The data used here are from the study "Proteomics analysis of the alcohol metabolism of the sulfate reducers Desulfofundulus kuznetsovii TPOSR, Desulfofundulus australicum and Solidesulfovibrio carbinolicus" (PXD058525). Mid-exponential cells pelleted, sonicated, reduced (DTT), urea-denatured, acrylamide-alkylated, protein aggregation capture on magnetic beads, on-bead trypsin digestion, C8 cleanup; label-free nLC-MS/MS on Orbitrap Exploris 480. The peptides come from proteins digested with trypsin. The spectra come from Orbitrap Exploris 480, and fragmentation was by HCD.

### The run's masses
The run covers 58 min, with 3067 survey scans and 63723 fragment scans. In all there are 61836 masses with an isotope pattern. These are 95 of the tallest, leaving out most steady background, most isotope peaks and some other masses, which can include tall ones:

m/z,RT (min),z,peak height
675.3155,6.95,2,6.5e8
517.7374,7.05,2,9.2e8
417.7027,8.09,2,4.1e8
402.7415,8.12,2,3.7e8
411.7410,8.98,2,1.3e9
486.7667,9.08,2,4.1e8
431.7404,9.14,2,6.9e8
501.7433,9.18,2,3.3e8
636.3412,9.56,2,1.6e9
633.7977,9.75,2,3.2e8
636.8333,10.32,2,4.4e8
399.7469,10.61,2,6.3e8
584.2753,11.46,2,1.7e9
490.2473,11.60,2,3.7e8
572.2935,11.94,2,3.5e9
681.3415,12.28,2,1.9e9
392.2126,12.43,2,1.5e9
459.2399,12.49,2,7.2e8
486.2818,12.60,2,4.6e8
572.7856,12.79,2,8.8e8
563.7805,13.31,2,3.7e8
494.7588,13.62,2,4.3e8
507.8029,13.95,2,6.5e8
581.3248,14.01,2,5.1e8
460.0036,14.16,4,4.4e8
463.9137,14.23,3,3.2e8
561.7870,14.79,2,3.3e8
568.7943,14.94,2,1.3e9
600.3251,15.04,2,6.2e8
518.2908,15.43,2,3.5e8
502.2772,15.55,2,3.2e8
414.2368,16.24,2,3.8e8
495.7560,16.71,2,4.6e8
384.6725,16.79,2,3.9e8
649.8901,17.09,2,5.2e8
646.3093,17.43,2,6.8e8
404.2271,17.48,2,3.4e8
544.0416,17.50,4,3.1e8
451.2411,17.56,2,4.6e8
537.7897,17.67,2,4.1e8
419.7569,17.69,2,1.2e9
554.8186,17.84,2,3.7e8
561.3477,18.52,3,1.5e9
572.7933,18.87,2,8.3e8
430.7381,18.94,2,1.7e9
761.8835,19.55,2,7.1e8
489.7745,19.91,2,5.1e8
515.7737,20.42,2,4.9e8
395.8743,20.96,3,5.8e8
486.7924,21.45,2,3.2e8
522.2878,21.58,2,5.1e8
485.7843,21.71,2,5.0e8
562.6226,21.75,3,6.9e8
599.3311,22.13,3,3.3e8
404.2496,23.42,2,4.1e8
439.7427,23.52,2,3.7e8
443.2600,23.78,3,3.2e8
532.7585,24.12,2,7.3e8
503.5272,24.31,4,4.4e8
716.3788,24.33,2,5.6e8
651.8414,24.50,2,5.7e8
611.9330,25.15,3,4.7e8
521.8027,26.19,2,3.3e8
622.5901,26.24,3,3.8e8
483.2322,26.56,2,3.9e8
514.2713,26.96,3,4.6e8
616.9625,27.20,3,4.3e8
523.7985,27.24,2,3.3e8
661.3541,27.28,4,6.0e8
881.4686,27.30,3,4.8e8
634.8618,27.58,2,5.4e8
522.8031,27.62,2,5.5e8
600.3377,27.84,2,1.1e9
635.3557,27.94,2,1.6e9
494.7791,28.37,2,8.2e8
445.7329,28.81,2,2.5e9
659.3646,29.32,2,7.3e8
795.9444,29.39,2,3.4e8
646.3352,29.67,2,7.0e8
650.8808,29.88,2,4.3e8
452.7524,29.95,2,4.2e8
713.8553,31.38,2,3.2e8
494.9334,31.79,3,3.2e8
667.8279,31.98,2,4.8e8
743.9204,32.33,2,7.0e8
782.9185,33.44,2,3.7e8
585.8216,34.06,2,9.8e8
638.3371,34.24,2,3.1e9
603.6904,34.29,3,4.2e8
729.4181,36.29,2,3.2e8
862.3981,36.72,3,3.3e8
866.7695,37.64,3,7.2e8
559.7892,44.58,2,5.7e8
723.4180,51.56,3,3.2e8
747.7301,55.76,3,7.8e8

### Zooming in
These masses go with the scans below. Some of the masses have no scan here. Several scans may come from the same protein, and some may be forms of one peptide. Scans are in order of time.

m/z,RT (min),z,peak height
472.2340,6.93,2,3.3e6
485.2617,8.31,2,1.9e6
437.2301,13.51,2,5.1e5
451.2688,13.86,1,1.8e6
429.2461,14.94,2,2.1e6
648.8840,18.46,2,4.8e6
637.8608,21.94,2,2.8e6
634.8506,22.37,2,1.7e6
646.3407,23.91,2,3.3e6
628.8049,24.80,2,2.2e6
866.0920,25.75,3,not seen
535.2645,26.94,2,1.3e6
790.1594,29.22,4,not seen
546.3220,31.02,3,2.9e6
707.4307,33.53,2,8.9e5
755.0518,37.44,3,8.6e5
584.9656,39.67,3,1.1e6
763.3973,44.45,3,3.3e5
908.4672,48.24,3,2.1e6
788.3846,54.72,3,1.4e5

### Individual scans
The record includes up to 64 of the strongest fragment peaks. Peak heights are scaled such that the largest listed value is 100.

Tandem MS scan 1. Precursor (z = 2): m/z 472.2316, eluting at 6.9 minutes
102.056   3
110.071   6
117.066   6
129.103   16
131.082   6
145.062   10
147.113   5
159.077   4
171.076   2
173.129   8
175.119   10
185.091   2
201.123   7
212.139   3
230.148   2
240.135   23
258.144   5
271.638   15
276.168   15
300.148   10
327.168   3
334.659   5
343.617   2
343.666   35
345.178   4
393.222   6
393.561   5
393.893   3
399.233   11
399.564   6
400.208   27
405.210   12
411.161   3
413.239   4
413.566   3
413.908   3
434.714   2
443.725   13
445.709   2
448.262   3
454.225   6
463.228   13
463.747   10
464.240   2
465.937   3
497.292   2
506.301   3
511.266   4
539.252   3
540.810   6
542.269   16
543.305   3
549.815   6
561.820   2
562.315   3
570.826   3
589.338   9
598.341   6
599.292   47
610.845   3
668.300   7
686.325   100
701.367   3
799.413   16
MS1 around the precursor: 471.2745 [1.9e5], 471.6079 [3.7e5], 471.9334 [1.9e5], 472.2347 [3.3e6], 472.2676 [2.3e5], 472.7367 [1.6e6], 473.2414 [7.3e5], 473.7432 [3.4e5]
Best match: GSLSGHETR (0.90)
Peak labels: 102.056 = immonium E; 110.071 = immonium H; 117.066 = a2; 145.062 = b2; 173.129 = internal-SL-CO; 175.119 = y1; 201.123 = internal-SL; 230.148 = a3; 240.135 = b3-H2O; 258.144 = b3; 271.638 = y4++; 276.168 = y2; 300.148 = y5++; 327.168 = b4-H2O; 334.659 = b7++; 343.666 = y6++; 345.178 = b4; 400.208 = y7++; 405.210 = y3; 411.161 = internal-SGHE; 434.714 = y8-H2O++; 443.725 = y8++; 463.228 = precursor-H2O++; 511.266 = a6; 539.252 = b6; 542.269 = y4; 599.292 = y5; 668.300 = b7; 686.325 = y6; 799.413 = y7

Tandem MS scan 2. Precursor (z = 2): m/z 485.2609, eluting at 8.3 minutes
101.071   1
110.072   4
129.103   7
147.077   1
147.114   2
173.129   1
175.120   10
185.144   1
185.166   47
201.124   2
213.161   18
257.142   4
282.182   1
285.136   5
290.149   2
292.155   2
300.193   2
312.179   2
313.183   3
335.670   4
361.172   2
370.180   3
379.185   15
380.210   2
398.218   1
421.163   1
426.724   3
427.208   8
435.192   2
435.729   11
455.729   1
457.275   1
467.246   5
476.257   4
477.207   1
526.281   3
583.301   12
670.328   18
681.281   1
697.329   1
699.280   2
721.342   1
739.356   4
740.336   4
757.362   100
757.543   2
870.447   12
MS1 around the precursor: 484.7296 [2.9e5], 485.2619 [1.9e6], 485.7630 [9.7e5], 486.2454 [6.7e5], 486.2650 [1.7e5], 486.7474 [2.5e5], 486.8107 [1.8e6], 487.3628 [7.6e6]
Best match: VLSSGVHDR (0.99)
Peak labels: 110.072 = immonium H; 173.129 = internal-LS-CO; 175.120 = y1; 185.166 = a2; 201.124 = internal-LS; 213.161 = b2; 282.182 = b3-H2O; 290.149 = y2; 292.155 = y5++; 300.193 = b3; 335.670 = y6++; 370.180 = y7-H2O++; 379.185 = y7++; 426.724 = y8-H2O++; 427.208 = y3; 435.729 = y8++; 476.257 = precursor-H2O++; 526.281 = y4; 583.301 = y5; 670.328 = y6; 739.356 = y7-H2O; 740.336 = y7-NH3; 757.362 = y7; 870.447 = y8

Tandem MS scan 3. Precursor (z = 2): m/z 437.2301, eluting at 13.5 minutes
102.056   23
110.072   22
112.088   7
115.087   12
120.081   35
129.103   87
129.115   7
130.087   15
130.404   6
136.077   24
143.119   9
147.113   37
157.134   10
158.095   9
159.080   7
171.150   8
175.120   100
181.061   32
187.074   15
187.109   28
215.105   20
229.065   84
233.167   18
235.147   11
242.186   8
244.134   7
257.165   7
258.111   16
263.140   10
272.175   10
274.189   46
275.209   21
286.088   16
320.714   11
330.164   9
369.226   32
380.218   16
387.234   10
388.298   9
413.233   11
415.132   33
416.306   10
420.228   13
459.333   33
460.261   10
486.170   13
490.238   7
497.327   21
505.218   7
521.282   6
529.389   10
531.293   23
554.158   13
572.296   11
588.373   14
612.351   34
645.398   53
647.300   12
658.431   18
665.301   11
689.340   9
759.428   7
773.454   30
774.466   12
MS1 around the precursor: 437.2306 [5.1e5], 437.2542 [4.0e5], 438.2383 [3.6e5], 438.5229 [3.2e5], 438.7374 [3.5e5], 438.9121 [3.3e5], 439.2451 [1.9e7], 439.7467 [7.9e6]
Best match: not identified

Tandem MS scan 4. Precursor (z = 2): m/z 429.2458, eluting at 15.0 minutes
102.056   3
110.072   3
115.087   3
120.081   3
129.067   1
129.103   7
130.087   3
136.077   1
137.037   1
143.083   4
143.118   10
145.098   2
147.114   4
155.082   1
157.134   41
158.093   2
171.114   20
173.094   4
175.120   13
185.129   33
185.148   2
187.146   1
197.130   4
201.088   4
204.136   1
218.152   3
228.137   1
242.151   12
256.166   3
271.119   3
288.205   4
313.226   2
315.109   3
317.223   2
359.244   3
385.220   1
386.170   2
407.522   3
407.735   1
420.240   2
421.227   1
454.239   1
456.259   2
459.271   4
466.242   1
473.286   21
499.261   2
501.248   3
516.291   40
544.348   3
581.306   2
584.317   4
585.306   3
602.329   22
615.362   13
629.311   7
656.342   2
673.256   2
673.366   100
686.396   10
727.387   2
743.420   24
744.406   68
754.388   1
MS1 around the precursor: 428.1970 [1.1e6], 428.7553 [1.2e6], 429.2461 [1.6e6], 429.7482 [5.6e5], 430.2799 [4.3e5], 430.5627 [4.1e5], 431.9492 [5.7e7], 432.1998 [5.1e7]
Best match: LAAENALR (0.98)
Peak labels: 102.056 = immonium E; 115.087 = internal-AA-CO; 143.083 = internal-AA; 157.134 = a2; 158.093 = y1-NH3; 173.094 = internal-AE-CO; 175.120 = y1; 185.129 = b2; 201.088 = internal-AE; 256.166 = b3; 288.205 = y2; 359.244 = y3; 386.170 = internal-AAEN; 420.240 = precursor-H2O++; 456.259 = y4-NH3; 473.286 = y4; 584.317 = y5-H2O; 585.306 = y5-NH3; 602.329 = y5; 656.342 = y6-NH3; 673.366 = y6; 744.406 = y7
Likely also present: LGAVGGNIR (2+, m/z 428.76): 171.114 = b2; 242.151 = b3; 459.271 = y4; 516.291 = y5; 615.362 = y6; 686.396 = y7; 743.420 = y8

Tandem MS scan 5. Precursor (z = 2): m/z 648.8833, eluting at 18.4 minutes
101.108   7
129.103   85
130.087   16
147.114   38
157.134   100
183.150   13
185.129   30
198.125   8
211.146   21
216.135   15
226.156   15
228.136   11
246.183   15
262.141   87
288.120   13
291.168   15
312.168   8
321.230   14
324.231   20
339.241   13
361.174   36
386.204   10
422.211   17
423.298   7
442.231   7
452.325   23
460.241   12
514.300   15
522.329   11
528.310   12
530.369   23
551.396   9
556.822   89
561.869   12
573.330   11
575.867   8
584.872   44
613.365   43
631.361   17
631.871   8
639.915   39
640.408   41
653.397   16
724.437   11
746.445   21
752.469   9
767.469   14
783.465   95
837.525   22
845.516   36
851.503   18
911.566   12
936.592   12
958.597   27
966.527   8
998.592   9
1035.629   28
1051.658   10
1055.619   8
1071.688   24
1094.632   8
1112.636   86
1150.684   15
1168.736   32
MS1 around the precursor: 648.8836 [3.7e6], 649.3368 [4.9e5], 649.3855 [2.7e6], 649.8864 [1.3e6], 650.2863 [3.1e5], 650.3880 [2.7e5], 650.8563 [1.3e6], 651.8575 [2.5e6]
Best match: KIVDALGPGAVEK (0.35) or another sequence or form (0.65)
Peak labels: 101.108 = a1; 129.103 = y1-H2O; 130.087 = y1-NH3; 147.114 = y1; 324.231 = b3-NH3; 640.408 = b6; 851.503 = b9

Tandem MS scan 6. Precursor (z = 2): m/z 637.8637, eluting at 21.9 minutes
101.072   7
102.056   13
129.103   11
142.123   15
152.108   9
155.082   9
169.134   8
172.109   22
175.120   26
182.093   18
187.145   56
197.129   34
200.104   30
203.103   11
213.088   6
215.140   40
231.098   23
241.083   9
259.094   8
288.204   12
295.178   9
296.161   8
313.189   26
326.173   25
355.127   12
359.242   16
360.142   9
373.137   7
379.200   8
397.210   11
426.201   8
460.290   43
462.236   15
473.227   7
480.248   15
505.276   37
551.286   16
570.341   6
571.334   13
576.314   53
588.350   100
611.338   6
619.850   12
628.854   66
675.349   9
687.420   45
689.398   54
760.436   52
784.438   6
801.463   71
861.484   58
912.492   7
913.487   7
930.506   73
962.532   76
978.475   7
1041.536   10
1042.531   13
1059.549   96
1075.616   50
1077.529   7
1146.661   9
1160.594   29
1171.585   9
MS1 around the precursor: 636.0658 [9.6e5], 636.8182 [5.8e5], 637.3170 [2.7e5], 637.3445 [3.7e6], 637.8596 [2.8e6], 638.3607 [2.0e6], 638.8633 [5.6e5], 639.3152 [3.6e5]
Best match: QALTTALAGTATR (0.99)
Peak labels: 101.072 = a1; 172.109 = a2; 175.120 = y1; 182.093 = b2-H2O; 200.104 = b2; 295.178 = b3-H2O; 296.161 = b3-NH3; 313.189 = b3; 397.210 = b4-NH3; 505.276 = y5; 576.314 = y6; 628.854 = precursor-H2O++; 689.398 = y7; 760.436 = y8; 861.484 = y9; 962.532 = y10; 1075.616 = y11; 1146.661 = y12

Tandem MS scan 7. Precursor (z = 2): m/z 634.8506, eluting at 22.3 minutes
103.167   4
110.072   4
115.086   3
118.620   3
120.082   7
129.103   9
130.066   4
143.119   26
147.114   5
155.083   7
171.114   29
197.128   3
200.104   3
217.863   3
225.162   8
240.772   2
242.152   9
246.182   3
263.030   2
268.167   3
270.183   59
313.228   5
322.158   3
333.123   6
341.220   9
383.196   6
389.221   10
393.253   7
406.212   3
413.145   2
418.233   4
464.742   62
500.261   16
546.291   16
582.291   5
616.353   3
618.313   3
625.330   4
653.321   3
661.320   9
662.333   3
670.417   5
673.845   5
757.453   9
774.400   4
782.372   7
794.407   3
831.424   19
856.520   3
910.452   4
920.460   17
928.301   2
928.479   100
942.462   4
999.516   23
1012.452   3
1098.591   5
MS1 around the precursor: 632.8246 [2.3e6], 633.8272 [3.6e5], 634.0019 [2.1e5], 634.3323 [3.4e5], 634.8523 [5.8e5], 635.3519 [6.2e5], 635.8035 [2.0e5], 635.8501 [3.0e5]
Best match: GIVAPGLDGAAAEK (0.99)
Peak labels: 129.103 = y1-H2O; 143.119 = a2; 147.114 = y1; 155.083 = internal-PG; 171.114 = b2; 200.104 = internal-GAA; 268.167 = internal-VAP; 270.183 = b3; 313.228 = a4; 322.158 = y7-H2O++; 341.220 = b4; 383.196 = internal-PGLD; 418.233 = y4; 464.742 = y10++; 500.261 = y11++; 546.291 = y6; 661.320 = y7; 774.400 = y8; 831.424 = y9; 928.479 = y10; 999.516 = y11; 1098.591 = y12

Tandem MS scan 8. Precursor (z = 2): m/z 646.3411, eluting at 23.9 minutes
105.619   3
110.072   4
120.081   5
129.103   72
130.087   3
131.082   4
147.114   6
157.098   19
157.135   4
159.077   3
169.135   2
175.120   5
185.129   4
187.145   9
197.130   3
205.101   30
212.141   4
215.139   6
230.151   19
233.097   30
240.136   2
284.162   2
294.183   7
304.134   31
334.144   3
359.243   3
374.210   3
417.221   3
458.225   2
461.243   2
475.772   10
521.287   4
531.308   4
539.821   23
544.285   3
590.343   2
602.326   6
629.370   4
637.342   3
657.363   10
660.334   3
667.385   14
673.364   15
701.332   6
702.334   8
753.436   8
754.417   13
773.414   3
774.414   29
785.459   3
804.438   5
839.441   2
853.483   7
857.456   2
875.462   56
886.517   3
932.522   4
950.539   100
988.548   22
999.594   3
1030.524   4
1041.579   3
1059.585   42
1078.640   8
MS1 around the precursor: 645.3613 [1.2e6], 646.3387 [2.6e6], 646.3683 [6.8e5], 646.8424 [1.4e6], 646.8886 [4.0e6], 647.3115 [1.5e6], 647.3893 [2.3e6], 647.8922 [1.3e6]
Best match: TMALTTANEALR (0.99)
Peak labels: 175.120 = y1; 205.101 = a2; 233.097 = b2; 304.134 = b3; 359.243 = y3; 417.221 = b4; 521.287 = y10-H2O++; 602.326 = y5; 673.364 = y6; 774.414 = y7; 857.456 = y8-H2O; 875.462 = y8; 988.548 = y9; 1041.579 = y10-H2O; 1059.585 = y10
Likely also present: ITKPVSPYIFK (2+, m/z 646.89): 147.114 = y1; 215.139 = b2; 294.183 = y2; 667.385 = y5; 754.417 = y6; 853.483 = y7; 950.539 = y8; 999.594 = b9; 1078.640 = y9

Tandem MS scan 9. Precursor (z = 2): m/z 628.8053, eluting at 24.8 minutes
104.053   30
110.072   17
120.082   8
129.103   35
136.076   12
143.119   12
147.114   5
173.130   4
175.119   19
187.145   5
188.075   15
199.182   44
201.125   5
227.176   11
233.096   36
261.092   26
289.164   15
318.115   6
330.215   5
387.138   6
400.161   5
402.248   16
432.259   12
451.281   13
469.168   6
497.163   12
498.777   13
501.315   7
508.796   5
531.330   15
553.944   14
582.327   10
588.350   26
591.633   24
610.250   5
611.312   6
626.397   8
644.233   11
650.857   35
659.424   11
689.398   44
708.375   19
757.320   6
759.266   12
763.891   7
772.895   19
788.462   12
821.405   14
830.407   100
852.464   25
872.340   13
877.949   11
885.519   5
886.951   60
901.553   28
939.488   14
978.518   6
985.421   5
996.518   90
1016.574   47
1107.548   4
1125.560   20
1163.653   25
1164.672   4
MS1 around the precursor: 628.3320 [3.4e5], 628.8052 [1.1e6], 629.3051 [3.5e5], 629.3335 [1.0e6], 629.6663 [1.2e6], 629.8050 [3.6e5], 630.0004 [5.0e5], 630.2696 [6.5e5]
Best match: MEGSYTSVLGGR (0.99)
Peak labels: 104.053 = immonium M; 136.076 = immonium Y; 175.119 = y1; 233.096 = a2; 261.092 = b2; 289.164 = y3; 318.115 = b3; 387.138 = b4-H2O; 402.248 = y4; 501.315 = y5; 588.350 = y6; 689.398 = y7; 852.464 = y8; 939.488 = y9; 996.518 = y10; 1107.548 = y11-H2O; 1125.560 = y11
Likely also present: ILDEDHFDLEKVKER (3+, m/z 629.33): 227.176 = b2; 432.259 = y3; 531.330 = y4; 659.424 = y5; 788.462 = y6; 901.553 = y7; 1016.574 = y8; 1163.653 = y9

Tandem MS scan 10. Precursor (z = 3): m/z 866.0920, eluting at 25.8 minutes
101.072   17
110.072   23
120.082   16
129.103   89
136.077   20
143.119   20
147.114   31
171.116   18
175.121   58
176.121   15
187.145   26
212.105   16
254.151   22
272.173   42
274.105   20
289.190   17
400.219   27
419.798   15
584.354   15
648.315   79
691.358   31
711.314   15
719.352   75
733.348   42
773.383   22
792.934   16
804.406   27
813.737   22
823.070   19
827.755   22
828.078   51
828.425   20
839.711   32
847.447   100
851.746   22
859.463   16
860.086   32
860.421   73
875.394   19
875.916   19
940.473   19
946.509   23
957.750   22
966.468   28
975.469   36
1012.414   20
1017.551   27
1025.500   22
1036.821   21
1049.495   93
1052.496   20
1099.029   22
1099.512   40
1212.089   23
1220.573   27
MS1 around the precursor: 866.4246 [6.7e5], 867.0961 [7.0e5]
Best match: no peptide assigned

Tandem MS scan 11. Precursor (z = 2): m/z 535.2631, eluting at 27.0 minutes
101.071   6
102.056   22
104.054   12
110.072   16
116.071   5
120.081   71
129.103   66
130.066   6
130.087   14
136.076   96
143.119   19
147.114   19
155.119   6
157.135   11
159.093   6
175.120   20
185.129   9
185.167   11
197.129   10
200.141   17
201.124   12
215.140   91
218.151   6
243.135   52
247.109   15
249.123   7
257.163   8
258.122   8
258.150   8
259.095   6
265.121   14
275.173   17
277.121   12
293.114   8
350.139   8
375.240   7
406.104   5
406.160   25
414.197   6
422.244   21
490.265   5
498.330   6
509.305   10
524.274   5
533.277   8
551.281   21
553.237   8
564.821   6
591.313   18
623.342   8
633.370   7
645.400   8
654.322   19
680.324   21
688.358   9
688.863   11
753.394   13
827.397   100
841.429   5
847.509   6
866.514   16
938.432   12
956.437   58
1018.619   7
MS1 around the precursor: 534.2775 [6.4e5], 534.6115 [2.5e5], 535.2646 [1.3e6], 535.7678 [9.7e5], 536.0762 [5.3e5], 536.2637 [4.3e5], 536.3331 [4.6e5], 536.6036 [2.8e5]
Best match: IEFEEFQK (0.90)
Peak labels: 101.071 = immonium Q; 102.056 = immonium E; 120.081 = immonium F; 129.103 = y1-H2O; 130.087 = y1-NH3; 147.114 = y1; 215.140 = a2; 243.135 = b2; 249.123 = internal-EF-CO; 257.163 = y2-H2O; 259.095 = internal-EE; 275.173 = y2; 277.121 = internal-EF; 406.160 = internal-EFE; 414.197 = y6++; 422.244 = y3; 533.277 = y4-H2O; 551.281 = y4; 680.324 = y5; 827.397 = y6; 938.432 = y7-H2O; 956.437 = y7

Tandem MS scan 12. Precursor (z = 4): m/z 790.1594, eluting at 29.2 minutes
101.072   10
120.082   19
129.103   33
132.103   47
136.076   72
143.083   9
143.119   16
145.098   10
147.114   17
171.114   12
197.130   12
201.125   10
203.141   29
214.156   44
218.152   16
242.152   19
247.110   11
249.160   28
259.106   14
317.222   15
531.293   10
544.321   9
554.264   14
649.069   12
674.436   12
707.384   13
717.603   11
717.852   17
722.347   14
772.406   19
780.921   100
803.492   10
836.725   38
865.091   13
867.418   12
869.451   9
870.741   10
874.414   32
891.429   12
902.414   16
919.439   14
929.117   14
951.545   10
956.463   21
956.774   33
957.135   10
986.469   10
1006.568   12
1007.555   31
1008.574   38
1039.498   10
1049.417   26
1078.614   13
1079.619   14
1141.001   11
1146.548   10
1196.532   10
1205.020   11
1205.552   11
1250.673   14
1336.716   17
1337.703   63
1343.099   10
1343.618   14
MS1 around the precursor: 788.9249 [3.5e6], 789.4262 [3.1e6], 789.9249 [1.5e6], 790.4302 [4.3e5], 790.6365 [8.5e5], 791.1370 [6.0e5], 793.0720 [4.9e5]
Best match: unassigned

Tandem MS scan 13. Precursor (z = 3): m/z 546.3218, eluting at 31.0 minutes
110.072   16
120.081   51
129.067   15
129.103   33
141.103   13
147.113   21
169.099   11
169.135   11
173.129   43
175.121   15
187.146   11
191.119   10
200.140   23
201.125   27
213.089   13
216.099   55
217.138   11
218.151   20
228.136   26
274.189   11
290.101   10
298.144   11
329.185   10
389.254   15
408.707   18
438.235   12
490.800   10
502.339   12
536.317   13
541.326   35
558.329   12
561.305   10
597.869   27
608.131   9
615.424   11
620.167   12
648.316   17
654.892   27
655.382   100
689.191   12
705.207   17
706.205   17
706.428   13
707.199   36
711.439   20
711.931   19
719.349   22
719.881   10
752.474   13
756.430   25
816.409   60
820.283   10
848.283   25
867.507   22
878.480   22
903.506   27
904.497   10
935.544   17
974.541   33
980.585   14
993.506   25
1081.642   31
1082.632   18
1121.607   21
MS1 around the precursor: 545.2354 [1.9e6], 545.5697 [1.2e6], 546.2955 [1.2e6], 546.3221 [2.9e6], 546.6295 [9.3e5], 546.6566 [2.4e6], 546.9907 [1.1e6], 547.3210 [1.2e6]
Best match: TNLNITIDHLLGGKK (0.99)
Peak labels: 110.072 = immonium H; 129.103 = y1-H2O; 147.113 = y1; 216.099 = b2; 228.136 = internal-LGG; 329.185 = b3; 389.254 = y4; 490.800 = y9++; 502.339 = y5; 541.326 = y10++; 597.869 = y11++; 615.424 = y6; 654.892 = y12++; 711.439 = y13++; 752.474 = y7; 867.507 = y8; 980.585 = y9; 1081.642 = y10
Likely also present: LSDSLFAFTPPKDAK (3+, m/z 546.30): 201.125 = b2; 218.151 = y2; 558.329 = y5; 655.382 = y6; 756.430 = y7; 974.541 = y9; 1121.607 = y10

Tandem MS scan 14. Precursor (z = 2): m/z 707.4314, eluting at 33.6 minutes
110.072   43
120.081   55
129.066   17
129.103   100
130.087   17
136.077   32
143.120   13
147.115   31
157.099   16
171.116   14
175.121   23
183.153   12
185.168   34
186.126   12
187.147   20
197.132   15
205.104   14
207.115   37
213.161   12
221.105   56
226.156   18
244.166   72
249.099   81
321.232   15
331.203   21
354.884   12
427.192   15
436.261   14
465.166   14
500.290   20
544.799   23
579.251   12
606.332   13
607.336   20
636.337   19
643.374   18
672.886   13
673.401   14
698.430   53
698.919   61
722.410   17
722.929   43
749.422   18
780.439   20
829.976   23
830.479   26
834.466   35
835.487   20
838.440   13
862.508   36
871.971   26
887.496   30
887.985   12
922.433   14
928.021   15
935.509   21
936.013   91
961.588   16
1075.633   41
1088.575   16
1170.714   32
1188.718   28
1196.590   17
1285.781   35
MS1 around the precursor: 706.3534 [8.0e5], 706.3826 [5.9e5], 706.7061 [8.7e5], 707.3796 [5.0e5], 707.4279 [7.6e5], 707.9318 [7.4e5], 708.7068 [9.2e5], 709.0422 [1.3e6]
Best match: KPLNVLLSFASPK (0.99)
Peak labels: 120.081 = immonium F; 129.103 = y1-H2O; 130.087 = y1-NH3; 147.115 = y1; 226.156 = b2; 244.166 = y2; 321.232 = b3-H2O; 331.203 = y3; 436.261 = b4-NH3; 636.337 = y6; 643.374 = y12++; 698.430 = precursor-H2O++; 698.919 = precursor-NH3++; 749.422 = y7; 862.508 = y8; 961.588 = y9; 1075.633 = y10; 1170.714 = b11; 1188.718 = y11; 1285.781 = y12

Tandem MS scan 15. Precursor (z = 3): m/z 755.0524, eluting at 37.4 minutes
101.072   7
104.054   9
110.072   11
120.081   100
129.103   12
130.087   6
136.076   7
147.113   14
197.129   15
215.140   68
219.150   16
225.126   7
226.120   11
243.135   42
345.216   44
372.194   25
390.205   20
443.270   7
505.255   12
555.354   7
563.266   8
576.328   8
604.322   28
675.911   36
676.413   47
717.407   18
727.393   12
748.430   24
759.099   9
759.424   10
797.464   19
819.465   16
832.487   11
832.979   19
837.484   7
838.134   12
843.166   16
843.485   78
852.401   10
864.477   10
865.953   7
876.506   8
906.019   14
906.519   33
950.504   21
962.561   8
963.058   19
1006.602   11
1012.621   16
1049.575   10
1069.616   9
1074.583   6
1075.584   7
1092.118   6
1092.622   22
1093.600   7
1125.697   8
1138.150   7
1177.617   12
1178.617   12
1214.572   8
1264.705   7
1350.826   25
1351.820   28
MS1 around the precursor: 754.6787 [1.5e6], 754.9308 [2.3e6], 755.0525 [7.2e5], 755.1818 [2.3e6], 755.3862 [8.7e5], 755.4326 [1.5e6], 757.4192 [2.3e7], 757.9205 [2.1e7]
Best match: LEHGAVMNFGSAVMAPEVYLK (0.90)
Peak labels: 104.054 = immonium M; 110.072 = immonium H; 120.081 = immonium F; 129.103 = y1-H2O; 130.087 = y1-NH3; 136.076 = immonium Y; 147.113 = y1; 215.140 = a2; 225.126 = b2-H2O; 243.135 = b2; 563.266 = b11-H2O++; 604.322 = y11++; 748.430 = y6; 819.465 = y7; 852.401 = b8; 950.504 = y8; 1049.575 = y9; 1214.572 = b12
Likely also present: ELFVPGVHNVIFAGGQPQLSTRLPLPTK (4+, m/z 754.68): 345.216 = y3; 390.205 = b3; 555.354 = y5; 1012.621 = y9; 1125.697 = y10

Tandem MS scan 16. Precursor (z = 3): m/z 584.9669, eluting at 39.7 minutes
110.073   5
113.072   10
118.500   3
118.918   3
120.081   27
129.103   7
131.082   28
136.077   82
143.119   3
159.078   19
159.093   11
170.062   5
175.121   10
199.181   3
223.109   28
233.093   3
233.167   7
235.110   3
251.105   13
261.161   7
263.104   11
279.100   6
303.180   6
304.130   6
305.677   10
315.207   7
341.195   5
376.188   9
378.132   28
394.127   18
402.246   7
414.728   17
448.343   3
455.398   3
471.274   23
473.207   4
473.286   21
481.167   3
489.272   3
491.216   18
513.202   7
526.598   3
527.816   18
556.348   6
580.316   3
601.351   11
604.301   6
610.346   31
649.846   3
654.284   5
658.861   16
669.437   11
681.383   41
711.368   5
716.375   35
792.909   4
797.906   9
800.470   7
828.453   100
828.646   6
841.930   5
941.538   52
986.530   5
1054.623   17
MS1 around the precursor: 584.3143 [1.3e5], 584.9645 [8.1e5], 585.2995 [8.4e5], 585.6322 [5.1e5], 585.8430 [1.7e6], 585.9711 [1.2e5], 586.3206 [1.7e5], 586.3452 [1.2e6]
Best match: ASYDDFLIFAHAVQR (0.99)
Peak labels: 110.073 = immonium H; 120.081 = immonium F; 131.082 = a2; 136.077 = immonium Y; 159.078 = b2; 175.121 = y1; 223.109 = internal-SY-CO; 233.093 = internal-SY-H2O; 233.167 = internal-FL-CO; 235.110 = internal-DF-CO; 251.105 = internal-SY; 261.161 = internal-FL; 263.104 = internal-DF; 279.100 = internal-YD; 303.180 = y2; 304.130 = b3-H2O; 305.677 = y5++; 341.195 = y6++; 376.188 = internal-DFL; 378.132 = internal-DDF; 394.127 = internal-YDD; 402.246 = y3; 414.728 = y7++; 471.274 = y8++; 473.286 = y4; 489.272 = internal-DFLI; 491.216 = internal-DDFL; 527.816 = y9++; 601.351 = y10++; 610.346 = y5; 658.861 = y11++; 681.383 = y6; 716.375 = y12++; 797.906 = y13++; 828.453 = y7; 941.538 = y8; 1054.623 = y9
Likely also present: LAWMLGLAPAK (2+, m/z 585.84): 315.207 = y3; 556.348 = y6; 669.437 = y7; 800.470 = y8

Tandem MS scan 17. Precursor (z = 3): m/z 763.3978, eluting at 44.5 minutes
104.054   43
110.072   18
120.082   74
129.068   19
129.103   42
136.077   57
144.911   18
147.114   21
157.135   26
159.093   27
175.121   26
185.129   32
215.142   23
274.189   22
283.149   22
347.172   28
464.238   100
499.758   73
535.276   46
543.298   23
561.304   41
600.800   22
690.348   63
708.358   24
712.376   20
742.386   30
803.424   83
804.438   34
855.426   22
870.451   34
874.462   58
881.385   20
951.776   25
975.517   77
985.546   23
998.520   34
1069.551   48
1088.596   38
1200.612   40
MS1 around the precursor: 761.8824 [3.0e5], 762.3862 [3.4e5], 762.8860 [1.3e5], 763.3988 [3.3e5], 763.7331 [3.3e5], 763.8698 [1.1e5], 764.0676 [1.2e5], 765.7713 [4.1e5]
Best match: RSDLAAQQGAAMLTALETLGDR (0.99)
Peak labels: 104.054 = immonium M; 129.068 = internal-GA; 157.135 = internal-LA-CO; 175.121 = y1; 185.129 = internal-LA; 215.142 = internal-LT; 347.172 = y3; 464.238 = b9++; 499.758 = b10++; 535.276 = b11++; 543.298 = b5; 561.304 = y5; 600.800 = b12++; 690.348 = y6; 742.386 = b7; 803.424 = y7; 855.426 = b17-H2O++; 870.451 = b8; 874.462 = y8; 975.517 = y9; 998.520 = b10; 1069.551 = b11; 1088.596 = y10; 1200.612 = b12

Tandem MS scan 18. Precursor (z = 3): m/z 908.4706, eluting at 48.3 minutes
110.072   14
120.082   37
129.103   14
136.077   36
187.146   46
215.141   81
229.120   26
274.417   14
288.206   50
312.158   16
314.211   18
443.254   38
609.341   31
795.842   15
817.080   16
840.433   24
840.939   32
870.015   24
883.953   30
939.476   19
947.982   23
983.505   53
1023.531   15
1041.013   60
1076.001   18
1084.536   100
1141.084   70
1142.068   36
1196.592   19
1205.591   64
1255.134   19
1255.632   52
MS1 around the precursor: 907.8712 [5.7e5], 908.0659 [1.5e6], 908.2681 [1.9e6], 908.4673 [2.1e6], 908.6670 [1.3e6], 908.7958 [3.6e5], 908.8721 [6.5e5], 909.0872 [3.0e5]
Best match: TLVELSDAQSPFFGEMALLDRDIR (0.90)
Peak labels: 120.082 = immonium F; 187.146 = a2; 215.141 = b2; 229.120 = internal-VE; 288.206 = y2; 314.211 = b3; 443.254 = b4; 840.433 = y14++; 840.939 = y14++ iso1; 883.953 = y15++; 939.476 = b9-H2O; 947.982 = y16++; 983.505 = y17++; 1041.013 = y18++; 1084.536 = y19++; 1141.084 = y20++; 1196.592 = y21-H2O++; 1205.591 = y21++; 1255.134 = y22++; 1255.632 = y22++ iso1

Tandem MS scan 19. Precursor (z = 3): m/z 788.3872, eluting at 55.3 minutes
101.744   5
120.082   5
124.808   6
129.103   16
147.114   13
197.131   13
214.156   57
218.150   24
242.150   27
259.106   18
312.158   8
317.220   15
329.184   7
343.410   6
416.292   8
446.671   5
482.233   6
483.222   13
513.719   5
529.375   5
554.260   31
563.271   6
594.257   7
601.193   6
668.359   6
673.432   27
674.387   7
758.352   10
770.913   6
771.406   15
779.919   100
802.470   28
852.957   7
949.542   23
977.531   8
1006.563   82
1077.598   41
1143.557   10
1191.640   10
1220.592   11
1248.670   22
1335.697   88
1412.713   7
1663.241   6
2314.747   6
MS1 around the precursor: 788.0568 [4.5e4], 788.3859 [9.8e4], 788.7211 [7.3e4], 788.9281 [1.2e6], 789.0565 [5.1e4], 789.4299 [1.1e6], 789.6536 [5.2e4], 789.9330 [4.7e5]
Best match: unassigned
Some peaks fit a peptide that may have been co-isolated: QISGNAGFEGSIVVAK (2+, m/z 788.92): 147.114 = y1; 218.150 = y2; 242.150 = b2; 317.220 = y3; 329.184 = b3; 802.470 = y8; 949.542 = y9; 1006.563 = y10; 1077.598 = y11; 1191.640 = y12; 1335.697 = y14

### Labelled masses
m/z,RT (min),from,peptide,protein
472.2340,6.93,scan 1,GSLSGHETR,histidine kinase (A0A4P6HIF2)
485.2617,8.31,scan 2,VLSSGVHDR,histidine kinase (A0A4P6HIF2)
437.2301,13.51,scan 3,unknown,-
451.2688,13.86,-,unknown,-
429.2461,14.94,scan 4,LAAENALR,histidine kinase (A0A4P6HIF2)
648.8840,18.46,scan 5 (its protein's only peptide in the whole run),KIVDALGPGAVEK (only a guess),"recD2, if the peptide is right (rests on one peptide)"
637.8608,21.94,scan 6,QALTTALAGTATR,histidine kinase (A0A4P6HIF2)
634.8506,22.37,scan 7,GIVAPGLDGAAAEK,Cyclic nucleotide-binding domain-containing protein (A0A4P6HJ55)
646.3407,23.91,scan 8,TMALTTANEALR,histidine kinase (A0A4P6HIF2)
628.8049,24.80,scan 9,MEGSYTSVLGGR,histidine kinase (A0A4P6HIF2)
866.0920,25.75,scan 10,unknown,-
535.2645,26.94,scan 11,IEFEEFQK,Uncharacterized protein (A0A4P6HN01)
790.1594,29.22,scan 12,unknown,-
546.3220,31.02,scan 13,TNLNITIDHLLGGKK,Uncharacterized protein (A0A4P6HN01)
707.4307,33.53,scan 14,KPLNVLLSFASPK,Uncharacterized protein (A0A4P6HN01)
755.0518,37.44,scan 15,LEHGAVMNFGSAVMAPEVYLK,Arginine dihydrolase ArgZ/ArgE-like C-terminal second subdomain domain-containing protein (A0A4P6HQL0)
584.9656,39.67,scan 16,ASYDDFLIFAHAVQR,Arginine dihydrolase ArgZ/ArgE-like C-terminal second subdomain domain-containing protein (A0A4P6HQL0)
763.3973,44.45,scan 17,RSDLAAQQGAAMLTALETLGDR,histidine kinase (A0A4P6HIF2)
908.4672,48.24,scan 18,TLVELSDAQSPFFGEMALLDRDIR,Cyclic nucleotide-binding domain-containing protein (A0A4P6HJ55)
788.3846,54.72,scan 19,unknown,-

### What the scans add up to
- Scans 1, 2, 4, 6, 8, 9 and 17: 7 peptides of histidine kinase (C3Y92_03230, A0A4P6HIF2, Solidesulfovibrio carbinolicus). These scans cover residues 316-327, 390-411, 440-447, 521-529, 634-658 and 743-751 of its 1176 residues.
- Scans 7 and 18: 2 peptides of Cyclic nucleotide-binding domain-containing protein (C3Y92_00620, A0A4P6HJ55, Solidesulfovibrio carbinolicus). These scans cover residues 66-103 of its 175 residues.
- Scans 11, 13 and 14: 3 peptides of Uncharacterized protein (C3Y92_15815, A0A4P6HN01, Solidesulfovibrio carbinolicus). These scans cover residues 23-43 and 256-270 of its 303 residues.
- Scans 15 and 16: 2 peptides of Arginine dihydrolase ArgZ/ArgE-like C-terminal second subdomain domain-containing protein (C3Y92_20330, A0A4P6HQL0, Solidesulfovibrio carbinolicus). These scans cover residues 200-235 of its 321 residues.